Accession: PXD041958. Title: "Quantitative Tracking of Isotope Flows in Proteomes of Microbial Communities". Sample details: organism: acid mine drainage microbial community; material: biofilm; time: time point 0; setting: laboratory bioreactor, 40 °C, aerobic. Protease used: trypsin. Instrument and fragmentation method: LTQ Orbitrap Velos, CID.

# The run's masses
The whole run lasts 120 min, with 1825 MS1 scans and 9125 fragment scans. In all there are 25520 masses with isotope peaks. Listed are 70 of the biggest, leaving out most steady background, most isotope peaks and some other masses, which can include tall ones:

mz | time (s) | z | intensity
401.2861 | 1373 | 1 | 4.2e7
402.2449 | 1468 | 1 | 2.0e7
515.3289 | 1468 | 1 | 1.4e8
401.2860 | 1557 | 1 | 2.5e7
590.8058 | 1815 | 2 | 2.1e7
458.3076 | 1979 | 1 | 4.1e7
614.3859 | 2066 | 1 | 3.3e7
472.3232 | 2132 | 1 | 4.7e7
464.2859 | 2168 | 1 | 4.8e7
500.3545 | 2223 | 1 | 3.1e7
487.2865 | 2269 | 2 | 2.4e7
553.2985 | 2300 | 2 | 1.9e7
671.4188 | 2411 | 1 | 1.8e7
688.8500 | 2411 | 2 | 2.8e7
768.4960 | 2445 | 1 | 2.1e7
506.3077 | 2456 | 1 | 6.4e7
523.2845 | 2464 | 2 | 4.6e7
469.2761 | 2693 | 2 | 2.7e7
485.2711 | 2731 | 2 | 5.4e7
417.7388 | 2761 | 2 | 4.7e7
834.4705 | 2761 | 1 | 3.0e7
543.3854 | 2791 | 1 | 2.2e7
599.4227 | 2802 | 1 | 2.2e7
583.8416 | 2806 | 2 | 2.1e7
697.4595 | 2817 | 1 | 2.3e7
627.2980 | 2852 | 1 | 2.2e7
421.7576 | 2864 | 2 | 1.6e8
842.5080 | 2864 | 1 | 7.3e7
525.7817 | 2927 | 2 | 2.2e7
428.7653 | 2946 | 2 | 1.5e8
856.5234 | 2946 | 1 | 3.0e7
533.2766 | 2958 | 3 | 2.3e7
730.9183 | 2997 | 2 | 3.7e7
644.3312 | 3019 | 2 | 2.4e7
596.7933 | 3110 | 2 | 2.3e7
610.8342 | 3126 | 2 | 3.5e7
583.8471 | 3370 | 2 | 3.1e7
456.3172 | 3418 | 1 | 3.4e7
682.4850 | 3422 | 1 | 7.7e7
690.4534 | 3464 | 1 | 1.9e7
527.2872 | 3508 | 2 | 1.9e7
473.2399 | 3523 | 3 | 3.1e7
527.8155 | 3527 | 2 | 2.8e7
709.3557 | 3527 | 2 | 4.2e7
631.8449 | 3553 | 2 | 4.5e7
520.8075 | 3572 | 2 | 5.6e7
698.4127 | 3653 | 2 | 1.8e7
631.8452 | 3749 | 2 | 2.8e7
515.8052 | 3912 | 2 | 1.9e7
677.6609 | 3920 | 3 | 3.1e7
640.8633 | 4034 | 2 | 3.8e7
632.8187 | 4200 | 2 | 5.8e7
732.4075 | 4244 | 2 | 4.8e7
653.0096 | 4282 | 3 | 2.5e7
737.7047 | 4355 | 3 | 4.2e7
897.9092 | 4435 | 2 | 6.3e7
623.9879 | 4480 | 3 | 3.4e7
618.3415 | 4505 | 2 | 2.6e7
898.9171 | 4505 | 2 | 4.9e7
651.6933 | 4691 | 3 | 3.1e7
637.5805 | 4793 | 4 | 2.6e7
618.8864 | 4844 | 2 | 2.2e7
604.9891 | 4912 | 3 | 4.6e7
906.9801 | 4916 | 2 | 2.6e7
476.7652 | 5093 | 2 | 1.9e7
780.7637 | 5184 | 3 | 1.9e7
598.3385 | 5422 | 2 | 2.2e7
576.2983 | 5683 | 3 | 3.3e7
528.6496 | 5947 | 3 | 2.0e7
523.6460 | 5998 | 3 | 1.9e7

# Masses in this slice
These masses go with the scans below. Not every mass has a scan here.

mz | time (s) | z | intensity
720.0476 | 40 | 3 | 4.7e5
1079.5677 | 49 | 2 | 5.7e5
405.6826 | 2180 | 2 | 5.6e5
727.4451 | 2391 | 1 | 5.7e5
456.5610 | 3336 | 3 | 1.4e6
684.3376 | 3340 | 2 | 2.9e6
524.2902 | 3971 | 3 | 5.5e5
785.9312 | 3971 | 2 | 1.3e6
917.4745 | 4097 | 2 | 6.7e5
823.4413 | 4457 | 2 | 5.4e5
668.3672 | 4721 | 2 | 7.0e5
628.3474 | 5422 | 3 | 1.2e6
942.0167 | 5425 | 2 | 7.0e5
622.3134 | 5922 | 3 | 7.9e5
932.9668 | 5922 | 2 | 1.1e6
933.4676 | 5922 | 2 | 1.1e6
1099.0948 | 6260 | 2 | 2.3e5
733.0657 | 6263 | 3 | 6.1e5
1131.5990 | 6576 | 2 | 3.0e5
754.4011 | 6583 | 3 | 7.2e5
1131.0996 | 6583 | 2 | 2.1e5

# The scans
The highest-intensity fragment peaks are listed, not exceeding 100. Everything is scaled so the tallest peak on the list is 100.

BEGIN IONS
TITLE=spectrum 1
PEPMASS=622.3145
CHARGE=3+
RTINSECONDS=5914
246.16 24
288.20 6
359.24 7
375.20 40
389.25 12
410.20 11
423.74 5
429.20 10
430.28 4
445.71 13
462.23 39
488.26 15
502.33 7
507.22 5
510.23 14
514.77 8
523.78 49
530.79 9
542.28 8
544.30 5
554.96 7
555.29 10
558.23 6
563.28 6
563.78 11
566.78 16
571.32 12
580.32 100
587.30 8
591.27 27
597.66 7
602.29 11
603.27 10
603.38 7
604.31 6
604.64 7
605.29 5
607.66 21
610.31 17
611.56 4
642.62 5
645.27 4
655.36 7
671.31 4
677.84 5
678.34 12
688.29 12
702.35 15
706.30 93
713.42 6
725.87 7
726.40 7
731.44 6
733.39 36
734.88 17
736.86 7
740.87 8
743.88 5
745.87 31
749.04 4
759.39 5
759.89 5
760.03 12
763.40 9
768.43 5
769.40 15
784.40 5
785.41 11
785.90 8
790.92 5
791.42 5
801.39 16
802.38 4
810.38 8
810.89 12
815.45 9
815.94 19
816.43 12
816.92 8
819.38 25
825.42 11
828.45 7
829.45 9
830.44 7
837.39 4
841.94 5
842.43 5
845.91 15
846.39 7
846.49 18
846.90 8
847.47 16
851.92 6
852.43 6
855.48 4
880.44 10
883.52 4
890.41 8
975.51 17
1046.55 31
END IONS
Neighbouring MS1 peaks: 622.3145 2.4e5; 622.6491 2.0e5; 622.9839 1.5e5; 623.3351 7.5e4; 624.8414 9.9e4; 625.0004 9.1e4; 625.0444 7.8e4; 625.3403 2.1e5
First choice: NTYQILLEALDESEAR
Probability correct: 99%
Alternative assignments: none close
Identified fragments: 706.30 y6, 375.20 y3, 462.23 y4, 733.39 b6, 1046.55 b9, 591.27 y5, 819.38 y7, 246.16 y2, 734.88 y13-H2O++, 975.51 b8, 566.78 y10++, 510.23 y9++, 445.71 y8++, 688.29 y6-H2O, 410.20 y7++, 825.42 y14++, 602.29 b5-H2O, 603.27 b5-NH3, 429.20 internal EALD, 829.45 b7-NH3, 890.41 y8, 828.45 b7-H2O, 743.88 y13++, 507.22 b4

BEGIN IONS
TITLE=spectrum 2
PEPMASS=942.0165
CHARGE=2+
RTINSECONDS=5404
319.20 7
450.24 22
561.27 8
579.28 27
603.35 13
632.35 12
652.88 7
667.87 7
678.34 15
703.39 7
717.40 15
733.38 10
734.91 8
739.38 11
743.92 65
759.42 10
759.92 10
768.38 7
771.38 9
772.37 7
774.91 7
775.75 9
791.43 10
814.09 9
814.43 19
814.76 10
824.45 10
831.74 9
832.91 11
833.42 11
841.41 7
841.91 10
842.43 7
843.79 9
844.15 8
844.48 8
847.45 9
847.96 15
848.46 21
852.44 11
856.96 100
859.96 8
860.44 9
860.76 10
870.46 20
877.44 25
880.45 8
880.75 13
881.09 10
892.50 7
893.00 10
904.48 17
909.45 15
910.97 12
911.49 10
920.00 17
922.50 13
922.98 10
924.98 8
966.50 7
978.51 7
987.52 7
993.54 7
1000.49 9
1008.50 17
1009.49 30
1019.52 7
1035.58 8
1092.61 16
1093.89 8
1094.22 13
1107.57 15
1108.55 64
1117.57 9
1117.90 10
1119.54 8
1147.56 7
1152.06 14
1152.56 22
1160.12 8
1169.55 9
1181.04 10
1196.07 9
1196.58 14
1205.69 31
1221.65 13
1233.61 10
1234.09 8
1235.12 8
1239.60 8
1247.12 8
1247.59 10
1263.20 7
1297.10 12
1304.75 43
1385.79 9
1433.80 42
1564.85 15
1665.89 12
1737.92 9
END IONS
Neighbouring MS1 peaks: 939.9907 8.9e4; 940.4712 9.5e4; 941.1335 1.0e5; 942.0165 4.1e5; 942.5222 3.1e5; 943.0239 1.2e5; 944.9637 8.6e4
First choice: VAPETPLREVIVEMTAK
Probability correct: 99%
Alternative assignments: none close
Identified fragments: 856.96 y15++, 743.92 y13++, 1304.75 b12, 1433.80 b13, 1205.69 b11, 579.28 y5, 450.24 y4, 848.46 y15-H2O++ isotope, 1092.61 b10, 847.96 y15-H2O++, 678.34 y6, 1564.85 b14, 717.40 b13++, 603.35 b11++, 1665.89 b15, 791.43 y7, 824.45 b15-H2O++, 1385.79 y12, 859.96 b16-H2O++, 734.91 y13-H2O++, 561.27 y5-H2O, 993.54 b9, 319.20 y3, 652.88 b12++

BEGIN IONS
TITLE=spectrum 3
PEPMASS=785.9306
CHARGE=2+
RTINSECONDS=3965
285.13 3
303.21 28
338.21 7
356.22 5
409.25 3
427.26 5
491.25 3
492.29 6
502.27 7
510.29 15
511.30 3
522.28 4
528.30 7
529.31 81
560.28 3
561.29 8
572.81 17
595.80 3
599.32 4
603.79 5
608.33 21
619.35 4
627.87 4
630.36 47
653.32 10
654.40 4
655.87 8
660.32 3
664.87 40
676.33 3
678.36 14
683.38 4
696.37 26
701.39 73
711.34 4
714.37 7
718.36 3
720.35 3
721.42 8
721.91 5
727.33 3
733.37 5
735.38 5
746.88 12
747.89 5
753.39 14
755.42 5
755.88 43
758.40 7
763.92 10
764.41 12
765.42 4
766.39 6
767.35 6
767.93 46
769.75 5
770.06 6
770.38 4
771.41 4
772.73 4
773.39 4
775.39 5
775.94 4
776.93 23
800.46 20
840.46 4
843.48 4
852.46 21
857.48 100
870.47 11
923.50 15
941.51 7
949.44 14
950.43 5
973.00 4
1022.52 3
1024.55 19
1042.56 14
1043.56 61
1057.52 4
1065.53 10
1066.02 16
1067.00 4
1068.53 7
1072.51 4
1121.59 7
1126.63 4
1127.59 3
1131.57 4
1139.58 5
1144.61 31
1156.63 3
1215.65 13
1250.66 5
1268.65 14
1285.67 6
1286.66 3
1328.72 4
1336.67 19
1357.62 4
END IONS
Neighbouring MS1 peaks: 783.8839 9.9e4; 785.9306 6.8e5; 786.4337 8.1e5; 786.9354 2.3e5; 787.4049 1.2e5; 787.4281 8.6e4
First choice: EILATWGVATPEKR
Probability correct: 99%
Alternative assignments: none close
Identified fragments: 857.48 y8, 529.31 y4, 701.39 y6, 1043.56 y9, 630.36 y5, 664.87 y12++, 1144.61 y10, 303.21 y2, 696.37 b6-H2O, 776.93 p-H2O++, 608.33 y11++, 852.46 b8-H2O, 800.46 y7, 1024.55 b10-H2O, 572.81 y10++, 510.29 b5-H2O, 923.50 b9-H2O, 753.39 b7-H2O, 1042.56 b10, 1268.65 b12, 1215.65 y11, 870.47 b8, 721.42 y13++, 655.87 y12-H2O++, 338.21 b3-H2O, 714.37 b6, 941.51 b9, 528.30 b5, 1121.59 b11-H2O, 356.22 b3, 427.26 b4, 1250.66 b12-H2O, 771.41 b7, 522.28 y9++, 683.38 y6-H2O, 599.32 y11-H2O++, 840.46 y8-NH3, 1328.72 y12, 409.25 b4-H2O, 1127.59 y10-NH3, 511.30 y4-H2O

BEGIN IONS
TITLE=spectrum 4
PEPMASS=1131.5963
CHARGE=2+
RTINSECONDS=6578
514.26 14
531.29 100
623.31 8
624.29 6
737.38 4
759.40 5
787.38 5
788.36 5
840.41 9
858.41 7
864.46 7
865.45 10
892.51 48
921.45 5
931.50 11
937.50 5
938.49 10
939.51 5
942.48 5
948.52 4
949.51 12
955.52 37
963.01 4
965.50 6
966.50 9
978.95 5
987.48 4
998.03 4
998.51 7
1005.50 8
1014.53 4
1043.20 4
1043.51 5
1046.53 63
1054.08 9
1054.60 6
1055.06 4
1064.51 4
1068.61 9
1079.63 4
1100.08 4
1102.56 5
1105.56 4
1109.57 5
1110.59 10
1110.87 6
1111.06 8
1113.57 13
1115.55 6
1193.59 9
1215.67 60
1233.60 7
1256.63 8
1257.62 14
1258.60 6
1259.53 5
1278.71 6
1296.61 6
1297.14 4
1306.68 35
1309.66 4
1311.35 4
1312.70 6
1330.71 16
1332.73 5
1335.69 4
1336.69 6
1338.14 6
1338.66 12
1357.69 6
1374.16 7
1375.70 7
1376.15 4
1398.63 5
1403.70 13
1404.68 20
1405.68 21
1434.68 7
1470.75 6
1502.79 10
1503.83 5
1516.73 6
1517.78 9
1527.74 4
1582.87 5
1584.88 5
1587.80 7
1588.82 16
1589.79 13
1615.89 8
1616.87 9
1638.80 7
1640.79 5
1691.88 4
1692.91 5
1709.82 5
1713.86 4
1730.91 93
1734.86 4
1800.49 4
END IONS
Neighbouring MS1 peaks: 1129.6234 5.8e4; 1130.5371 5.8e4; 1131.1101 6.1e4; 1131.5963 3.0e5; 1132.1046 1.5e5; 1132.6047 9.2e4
First choice: YANEALLRDFLPVLDNLER via the M+1 peak
Probability correct: 90%
Alternative assignments: none close
Identified fragments: 531.29 y4, 1730.91 b15, 1046.53 b9, 1215.67 y10, 892.51 y15++, 955.52 y8, 1306.68 b11, 1330.71 y11, 514.26 y4-NH3, 931.50 b8, 1502.79 b13, 938.49 y8-NH3, 1068.61 y9, 1193.59 b10, 1615.89 b14, 1312.70 y11-H2O, 759.40 y6, 1582.87 y13-NH3, 937.50 y8-H2O, 948.52 y16-NH3++, 1713.86 b15-NH3

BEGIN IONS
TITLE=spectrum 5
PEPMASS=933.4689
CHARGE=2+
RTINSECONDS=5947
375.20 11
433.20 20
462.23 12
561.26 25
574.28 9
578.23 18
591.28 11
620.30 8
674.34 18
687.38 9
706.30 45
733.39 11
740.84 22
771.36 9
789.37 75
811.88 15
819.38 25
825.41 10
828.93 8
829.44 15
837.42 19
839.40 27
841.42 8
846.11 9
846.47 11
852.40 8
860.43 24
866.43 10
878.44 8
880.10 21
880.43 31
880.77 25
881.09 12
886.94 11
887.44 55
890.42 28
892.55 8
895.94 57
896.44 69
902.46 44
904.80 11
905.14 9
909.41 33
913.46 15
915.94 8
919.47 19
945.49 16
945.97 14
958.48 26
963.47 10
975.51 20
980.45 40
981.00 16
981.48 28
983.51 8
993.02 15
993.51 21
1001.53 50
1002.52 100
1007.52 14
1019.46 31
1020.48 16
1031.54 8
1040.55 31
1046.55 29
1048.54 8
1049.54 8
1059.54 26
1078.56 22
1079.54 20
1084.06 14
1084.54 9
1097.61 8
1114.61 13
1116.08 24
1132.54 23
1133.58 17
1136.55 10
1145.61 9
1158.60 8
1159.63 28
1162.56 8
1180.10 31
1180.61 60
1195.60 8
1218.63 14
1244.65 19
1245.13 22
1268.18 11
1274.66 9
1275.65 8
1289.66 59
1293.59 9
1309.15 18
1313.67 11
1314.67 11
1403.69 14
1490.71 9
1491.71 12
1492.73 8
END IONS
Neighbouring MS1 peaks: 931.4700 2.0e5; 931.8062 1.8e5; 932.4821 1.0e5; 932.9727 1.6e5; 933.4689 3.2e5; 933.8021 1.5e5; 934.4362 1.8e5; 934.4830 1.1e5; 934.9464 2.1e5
First choice: NTYQILLEALDESEAR via the M+1 peak
Probability correct: 99%
Alternative assignments: none close
Identified fragments: 706.30 y6, 1019.46 y9, 1046.55 b9, 1159.63 b10, 890.42 y8, 958.48 b8-NH3, 819.38 y7, 1132.54 y10, 975.51 b8, 829.44 b7-NH3, 1403.69 b12, 462.23 y4, 1491.71 b13 isotope, 591.28 y5, 846.47 b7, 733.39 b6, 375.20 y3, 825.41 y14++, 1274.66 b11, 1490.71 b13, 620.30 b5

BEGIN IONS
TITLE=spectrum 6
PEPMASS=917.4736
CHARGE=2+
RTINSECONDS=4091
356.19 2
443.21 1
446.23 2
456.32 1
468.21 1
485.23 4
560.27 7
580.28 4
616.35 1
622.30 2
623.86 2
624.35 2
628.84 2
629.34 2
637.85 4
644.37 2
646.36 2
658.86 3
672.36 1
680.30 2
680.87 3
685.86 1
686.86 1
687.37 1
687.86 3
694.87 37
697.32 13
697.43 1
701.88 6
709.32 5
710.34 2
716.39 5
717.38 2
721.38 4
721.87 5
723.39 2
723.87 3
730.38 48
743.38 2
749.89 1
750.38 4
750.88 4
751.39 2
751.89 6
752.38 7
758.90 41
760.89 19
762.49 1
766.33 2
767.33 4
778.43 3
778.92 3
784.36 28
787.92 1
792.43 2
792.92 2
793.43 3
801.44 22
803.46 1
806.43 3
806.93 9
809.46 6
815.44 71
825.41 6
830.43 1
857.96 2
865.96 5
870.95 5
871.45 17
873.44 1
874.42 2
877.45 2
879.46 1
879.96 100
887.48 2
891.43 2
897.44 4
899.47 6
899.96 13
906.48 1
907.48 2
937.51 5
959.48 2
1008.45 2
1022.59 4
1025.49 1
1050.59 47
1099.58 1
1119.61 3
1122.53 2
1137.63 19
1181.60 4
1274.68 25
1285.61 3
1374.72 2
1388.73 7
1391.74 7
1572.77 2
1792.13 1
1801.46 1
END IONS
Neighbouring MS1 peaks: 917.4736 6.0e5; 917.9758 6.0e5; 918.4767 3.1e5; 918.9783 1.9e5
First choice: ALEEPLRQISHNAGLEG
Probability correct: 99%
Alternative assignments: none close
Identified fragments: 879.96 b16++, 815.44 b15++, 730.38 b13++, 1050.59 b9, 758.90 b14++, 694.87 b12++, 784.36 y8, 1274.68 b11, 1137.63 b10, 760.89 y14++, 871.45 b16-NH3++, 697.32 y7, 806.93 b15-NH3++, 560.27 y6, 752.38 y14-NH3++, 1391.74 y13, 1388.73 b12, 809.46 b7, 825.41 y15++, 751.89 y14-H2O++, 870.95 b16-H2O++, 721.87 b13-NH3++, 937.51 b8, 750.88 b14-NH3++ isotope, 767.33 y8-NH3, 750.38 b14-NH3++, 637.85 b11++, 721.38 b13-H2O++, 1022.59 a9, 897.44 y9, 1181.60 y11, 1119.61 b10-H2O, 687.86 y13-NH3++, 806.43 b15-H2O++, 629.34 b11-NH3++, 628.84 b11-H2O++, 680.30 y7-NH3, 446.23 y5, 356.19 internal NAGL, 1374.72 y13-NH3, 792.43 b7-NH3, 1025.49 y10, 443.21 b4, 873.44 y16-NH3++, 685.86 b12-H2O++, 687.37 y13-H2O++, 749.89 b14-H2O++

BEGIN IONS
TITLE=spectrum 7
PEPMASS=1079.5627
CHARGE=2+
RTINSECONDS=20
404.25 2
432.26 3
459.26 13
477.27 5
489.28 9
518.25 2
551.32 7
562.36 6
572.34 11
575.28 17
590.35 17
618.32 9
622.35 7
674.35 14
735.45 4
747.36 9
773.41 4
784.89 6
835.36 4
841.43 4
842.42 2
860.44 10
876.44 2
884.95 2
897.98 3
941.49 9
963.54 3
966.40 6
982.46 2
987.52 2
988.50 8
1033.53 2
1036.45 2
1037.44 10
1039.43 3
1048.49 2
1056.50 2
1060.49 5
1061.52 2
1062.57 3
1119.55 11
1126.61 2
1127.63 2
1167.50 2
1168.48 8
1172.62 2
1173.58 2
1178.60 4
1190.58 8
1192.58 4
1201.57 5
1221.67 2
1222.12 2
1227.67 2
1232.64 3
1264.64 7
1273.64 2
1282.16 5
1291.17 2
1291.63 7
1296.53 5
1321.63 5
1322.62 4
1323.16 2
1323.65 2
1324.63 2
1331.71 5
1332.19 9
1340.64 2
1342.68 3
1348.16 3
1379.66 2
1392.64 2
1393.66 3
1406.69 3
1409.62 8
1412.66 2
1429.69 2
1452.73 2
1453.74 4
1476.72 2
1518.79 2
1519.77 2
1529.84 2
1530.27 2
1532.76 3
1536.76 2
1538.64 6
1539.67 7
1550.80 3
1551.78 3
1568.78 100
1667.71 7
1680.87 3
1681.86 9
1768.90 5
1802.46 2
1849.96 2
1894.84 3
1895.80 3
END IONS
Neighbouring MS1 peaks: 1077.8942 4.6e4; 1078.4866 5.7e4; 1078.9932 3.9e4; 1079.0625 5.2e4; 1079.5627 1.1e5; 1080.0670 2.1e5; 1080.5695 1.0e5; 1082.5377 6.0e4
First choice: IYLSLPEDTYDLLAFIGSK
Probability correct: 99%
Alternative assignments: none close
Identified fragments: 1568.78 y14, 590.35 b5, 459.26 b4-H2O, 572.34 b5-H2O, 1681.86 y15, 941.49 y17++, 622.35 y6, 551.32 y5, 784.89 y14++, 562.36 a5, 477.27 b4, 1768.90 y16, 1453.74 y13-H2O, 841.43 y15++, 735.45 y7, 963.54 y9, 1342.68 y12, 1551.78 y14-NH3, 1227.67 y11, 884.95 y16++, 1126.61 y10, 1536.76 b13, 876.44 y16-NH3++, 1518.79 b13-H2O, 404.25 y4, 1849.96 b16-H2O

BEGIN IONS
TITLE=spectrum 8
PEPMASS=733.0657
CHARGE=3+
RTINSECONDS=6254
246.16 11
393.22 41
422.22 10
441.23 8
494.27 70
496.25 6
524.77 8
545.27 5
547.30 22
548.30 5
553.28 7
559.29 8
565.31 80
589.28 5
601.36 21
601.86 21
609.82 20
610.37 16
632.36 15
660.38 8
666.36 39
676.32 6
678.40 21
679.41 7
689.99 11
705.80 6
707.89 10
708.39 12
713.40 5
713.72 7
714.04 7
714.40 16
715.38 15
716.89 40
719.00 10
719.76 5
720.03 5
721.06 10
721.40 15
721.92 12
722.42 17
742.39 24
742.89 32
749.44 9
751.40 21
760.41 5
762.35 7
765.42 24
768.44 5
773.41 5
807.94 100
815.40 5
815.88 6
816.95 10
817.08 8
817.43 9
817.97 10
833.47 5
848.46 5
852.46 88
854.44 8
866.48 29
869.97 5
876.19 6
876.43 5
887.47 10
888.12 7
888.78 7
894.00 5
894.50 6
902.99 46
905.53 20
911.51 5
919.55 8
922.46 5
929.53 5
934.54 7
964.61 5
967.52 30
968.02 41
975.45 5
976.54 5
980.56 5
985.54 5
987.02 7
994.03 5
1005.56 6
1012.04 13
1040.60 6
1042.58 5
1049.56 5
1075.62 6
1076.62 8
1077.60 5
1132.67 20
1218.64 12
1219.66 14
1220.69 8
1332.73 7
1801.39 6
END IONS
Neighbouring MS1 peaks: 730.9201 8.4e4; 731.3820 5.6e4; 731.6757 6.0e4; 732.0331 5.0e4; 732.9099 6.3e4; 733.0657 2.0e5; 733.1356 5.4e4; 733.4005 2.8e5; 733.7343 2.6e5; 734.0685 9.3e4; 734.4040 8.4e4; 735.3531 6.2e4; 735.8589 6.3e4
First choice: PIETPEGPNIGLITSLATFAR
Probability correct: 99%
Alternative assignments: none close
Identified fragments: 565.31 y5, 494.27 y4, 393.22 y3, 866.48 y8, 765.42 y7, 547.30 y5-H2O, 678.40 y6, 1218.64 b12, 246.16 y2, 660.38 y6-H2O, 441.23 b4, 1075.62 y10-NH3, 848.46 y8-H2O, 994.03 y19++, 869.97 y17-H2O++

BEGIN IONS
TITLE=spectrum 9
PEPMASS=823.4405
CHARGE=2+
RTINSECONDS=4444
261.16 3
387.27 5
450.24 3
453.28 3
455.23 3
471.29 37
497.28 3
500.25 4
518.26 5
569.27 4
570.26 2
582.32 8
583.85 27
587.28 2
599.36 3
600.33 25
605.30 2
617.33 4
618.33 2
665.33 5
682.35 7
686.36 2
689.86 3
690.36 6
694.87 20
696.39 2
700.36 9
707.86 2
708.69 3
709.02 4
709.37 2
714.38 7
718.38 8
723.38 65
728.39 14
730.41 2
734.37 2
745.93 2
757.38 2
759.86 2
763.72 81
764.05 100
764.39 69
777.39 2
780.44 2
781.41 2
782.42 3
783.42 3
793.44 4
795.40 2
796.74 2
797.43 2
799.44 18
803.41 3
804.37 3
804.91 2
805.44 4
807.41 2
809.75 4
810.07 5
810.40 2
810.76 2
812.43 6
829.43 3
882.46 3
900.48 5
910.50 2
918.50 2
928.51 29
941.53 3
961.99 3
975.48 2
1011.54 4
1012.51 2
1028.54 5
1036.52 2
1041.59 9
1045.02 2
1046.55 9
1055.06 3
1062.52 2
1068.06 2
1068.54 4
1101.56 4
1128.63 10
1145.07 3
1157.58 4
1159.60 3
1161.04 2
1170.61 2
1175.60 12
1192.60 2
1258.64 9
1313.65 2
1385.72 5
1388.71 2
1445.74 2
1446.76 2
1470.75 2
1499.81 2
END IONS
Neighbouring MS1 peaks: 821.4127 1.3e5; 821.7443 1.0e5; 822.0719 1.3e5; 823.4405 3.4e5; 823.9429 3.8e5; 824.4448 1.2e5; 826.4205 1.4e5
First choice: SIGPYSLVTQQ(+0.98)PLGGK
Probability correct: 99%
Alternative assignments: none close
Identified fragments: 723.38 y14++, 471.29 y5, 928.51 y9, 600.33 y6, 694.87 y13++, 799.44 b8-H2O, 728.39 y7, 1175.60 b11, 1128.63 y11, 700.36 b7-H2O, 1041.59 y10, 1046.55 b10, 718.38 b7, 714.38 y14-H2O++, 518.26 b5, 900.48 b9-H2O, 1385.72 b13, 1028.54 b10-H2O, 1157.58 b11-H2O, 500.25 b5-H2O, 261.16 y3, 910.50 y9-H2O, 686.36 y13-NH3++

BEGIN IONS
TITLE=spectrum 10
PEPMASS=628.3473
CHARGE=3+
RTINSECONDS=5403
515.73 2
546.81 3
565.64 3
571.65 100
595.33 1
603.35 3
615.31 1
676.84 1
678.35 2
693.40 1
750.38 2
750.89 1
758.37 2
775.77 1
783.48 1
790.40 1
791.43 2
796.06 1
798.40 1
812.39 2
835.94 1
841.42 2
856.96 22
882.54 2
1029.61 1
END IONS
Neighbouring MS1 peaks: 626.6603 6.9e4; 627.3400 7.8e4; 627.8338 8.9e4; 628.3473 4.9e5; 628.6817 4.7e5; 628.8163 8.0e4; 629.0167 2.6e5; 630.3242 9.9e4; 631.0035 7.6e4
The same neutral mass as scan 2, in a different charge state and at about the same time. The peaks in common include that scan's b11++, y6, y7 and y15++.
First choice: VAPETPLREVIVEMTAK
Probability correct: 90%
Alternative assignments: none close
Identified fragments: 571.65 y15+++, 856.96 y15++, 546.81 b10++, 603.35 b11++, 791.43 y7, 678.35 y6, 693.40 y12++

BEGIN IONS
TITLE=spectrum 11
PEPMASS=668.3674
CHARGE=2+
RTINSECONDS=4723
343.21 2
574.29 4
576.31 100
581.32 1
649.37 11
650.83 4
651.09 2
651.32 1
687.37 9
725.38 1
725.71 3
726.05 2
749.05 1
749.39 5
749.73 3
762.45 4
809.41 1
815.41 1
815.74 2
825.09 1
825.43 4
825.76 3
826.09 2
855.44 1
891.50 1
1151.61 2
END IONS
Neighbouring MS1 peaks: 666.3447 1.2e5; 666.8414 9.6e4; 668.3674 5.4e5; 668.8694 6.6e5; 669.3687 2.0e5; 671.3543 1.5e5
First choice: ALPYELPYTIR
Probability correct: 90%
Alternative assignments: none close
Identified fragments: 576.31 y9++, 649.37 y5, 687.37 b6, 762.45 y6, 574.29 b5, 1151.61 y9, 891.50 y7

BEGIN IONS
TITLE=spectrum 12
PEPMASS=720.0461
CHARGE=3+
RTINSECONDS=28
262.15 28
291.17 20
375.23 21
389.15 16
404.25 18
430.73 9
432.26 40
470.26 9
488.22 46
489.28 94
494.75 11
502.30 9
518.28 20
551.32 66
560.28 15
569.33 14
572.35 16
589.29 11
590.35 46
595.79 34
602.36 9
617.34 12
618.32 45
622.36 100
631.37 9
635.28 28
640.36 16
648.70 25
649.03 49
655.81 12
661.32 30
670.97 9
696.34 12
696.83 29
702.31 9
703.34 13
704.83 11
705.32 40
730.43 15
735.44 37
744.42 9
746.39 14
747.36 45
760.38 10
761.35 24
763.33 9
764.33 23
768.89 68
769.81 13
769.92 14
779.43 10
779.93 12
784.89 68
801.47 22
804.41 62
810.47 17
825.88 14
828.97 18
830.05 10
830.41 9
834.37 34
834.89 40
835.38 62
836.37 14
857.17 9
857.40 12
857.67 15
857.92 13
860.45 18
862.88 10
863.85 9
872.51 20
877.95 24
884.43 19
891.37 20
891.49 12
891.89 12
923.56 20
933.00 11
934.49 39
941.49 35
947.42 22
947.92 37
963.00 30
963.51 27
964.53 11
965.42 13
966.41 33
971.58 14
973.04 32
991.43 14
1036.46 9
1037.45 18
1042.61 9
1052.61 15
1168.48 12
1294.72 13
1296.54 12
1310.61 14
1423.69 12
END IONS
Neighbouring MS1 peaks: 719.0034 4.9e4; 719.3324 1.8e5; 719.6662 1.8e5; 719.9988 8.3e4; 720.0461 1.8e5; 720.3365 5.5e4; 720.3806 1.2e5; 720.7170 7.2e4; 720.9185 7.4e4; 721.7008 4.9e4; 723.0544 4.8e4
Same neutral mass as scan 7, in a different charge state and at about the same time. Shared peaks include that scan's b5, y4, y5, y6, y7, y14++ and y17++.
First choice: IYLSLPEDTYDLLAFIGSK
Probability correct: 90%
Alternative assignments: none close
Identified fragments: 622.36 y6, 784.89 y14++, 551.32 y5, 590.35 b5, 735.44 y7, 941.49 y17++, 291.17 y3, 404.25 y4, 572.35 b5-H2O, 1310.61 b11, 1423.69 b12

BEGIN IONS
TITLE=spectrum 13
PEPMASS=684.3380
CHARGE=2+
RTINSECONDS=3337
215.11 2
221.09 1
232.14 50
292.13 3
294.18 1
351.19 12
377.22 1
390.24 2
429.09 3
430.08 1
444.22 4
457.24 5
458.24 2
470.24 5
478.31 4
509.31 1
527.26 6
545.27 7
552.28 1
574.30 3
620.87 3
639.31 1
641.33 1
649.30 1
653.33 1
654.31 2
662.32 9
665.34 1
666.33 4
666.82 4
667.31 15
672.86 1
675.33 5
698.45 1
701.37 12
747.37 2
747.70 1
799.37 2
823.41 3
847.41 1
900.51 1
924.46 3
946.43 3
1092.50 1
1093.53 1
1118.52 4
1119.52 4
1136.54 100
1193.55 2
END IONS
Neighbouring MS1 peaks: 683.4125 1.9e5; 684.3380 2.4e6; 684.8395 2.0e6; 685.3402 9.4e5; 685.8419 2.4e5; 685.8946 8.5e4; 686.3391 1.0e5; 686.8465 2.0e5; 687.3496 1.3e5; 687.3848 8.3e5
First choice: YGALFDRTPDGR
Probability correct: 99%
Alternative assignments: none close
Identified fragments: 1136.54 b10, 232.14 y2, 667.31 b6, 701.37 y6, 351.19 y6++, 545.27 y5, 527.26 y5-H2O, 470.24 internal DRTP, 675.33 p-H2O++, 1119.52 b10-H2O isotope, 1118.52 b10-H2O, 444.22 y4, 946.43 y8-NH3, 924.46 b8, 574.30 y10++, 823.41 b7, 292.13 b3, 215.11 y2-NH3, 1193.55 b11, 799.37 y7-NH3, 639.31 a6, 552.28 b5, 221.09 b2, 649.30 b6-H2O

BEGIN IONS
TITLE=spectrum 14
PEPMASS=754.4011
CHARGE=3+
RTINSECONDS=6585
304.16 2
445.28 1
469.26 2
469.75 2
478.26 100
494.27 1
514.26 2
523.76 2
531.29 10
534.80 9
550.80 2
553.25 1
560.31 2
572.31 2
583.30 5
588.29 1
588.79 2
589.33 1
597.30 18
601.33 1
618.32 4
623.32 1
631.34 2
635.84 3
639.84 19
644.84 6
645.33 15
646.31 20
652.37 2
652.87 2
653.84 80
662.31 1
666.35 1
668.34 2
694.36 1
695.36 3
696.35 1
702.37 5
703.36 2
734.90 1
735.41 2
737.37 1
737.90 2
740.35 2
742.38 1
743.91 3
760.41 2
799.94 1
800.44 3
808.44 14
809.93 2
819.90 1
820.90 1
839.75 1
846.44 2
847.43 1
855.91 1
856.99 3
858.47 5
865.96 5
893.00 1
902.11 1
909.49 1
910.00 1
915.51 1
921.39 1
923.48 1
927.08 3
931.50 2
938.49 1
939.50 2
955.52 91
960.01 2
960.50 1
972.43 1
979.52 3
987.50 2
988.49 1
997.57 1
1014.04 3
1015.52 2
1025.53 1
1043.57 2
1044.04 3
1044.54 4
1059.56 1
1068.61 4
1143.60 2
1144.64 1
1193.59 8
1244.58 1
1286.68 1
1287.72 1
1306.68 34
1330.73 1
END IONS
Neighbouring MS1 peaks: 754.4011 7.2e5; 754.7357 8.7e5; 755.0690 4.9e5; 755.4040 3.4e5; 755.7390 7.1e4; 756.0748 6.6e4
First choice: YANEALLRDFLPVLDNLER
Probability correct: 99%
Alternative assignments: none close
Identified fragments: 478.26 y8++, 955.52 y8, 653.84 b11++, 1306.68 b11, 646.31 y5, 597.30 b10++, 645.33 b11-NH3++, 808.44 b14++, 531.29 y4, 534.80 y9++, 1193.59 b10, 644.84 b11-H2O++, 865.96 b15++, 702.37 b12++, 858.47 y7, 1044.54 b18++ isotope, 1068.61 y9, 979.52 b17++, 1014.04 y17++, 856.99 y14++, 1044.04 b18++, 800.44 y13++, 743.91 y12++, 931.50 b8, 469.75 y8-NH3++, 588.79 b10-NH3++, 304.16 y2, 514.26 y4-NH3, 469.26 y8-H2O++, 523.76 b9++, 735.41 y12-H2O++ isotope, 742.38 y6-NH3, 799.94 b14-NH3++, 938.49 y8-NH3, 734.90 y12-H2O++, 662.31 b6

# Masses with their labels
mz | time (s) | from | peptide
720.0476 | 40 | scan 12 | IYLSLPEDTYDLLAFIGSK
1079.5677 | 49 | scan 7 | IYLSLPEDTYDLLAFIGSK
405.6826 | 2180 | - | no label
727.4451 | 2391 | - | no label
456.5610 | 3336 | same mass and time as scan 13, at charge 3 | YGALFDRTPDGR
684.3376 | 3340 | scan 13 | YGALFDRTPDGR
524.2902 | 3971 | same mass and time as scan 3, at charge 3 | EILATWGVATPEKR
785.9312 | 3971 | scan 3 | EILATWGVATPEKR
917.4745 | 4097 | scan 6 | ALEEPLRQISHNAGLEG
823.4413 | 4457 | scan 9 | SIGPYSLVTQQ(+0.98)PLGGK
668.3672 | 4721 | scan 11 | ALPYELPYTIR
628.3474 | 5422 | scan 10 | VAPETPLREVIVEMTAK
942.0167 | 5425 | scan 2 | VAPETPLREVIVEMTAK
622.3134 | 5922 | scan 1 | NTYQILLEALDESEAR
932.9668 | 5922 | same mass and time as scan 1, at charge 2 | NTYQILLEALDESEAR
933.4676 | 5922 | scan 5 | NTYQILLEALDESEAR via the M+1 peak
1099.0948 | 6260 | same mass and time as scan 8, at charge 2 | PIETPEGPNIGLITSLATFAR
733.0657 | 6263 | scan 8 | PIETPEGPNIGLITSLATFAR
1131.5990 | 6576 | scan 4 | YANEALLRDFLPVLDNLER via the M+1 peak
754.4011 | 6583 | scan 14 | YANEALLRDFLPVLDNLER
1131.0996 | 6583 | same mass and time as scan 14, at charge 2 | YANEALLRDFLPVLDNLER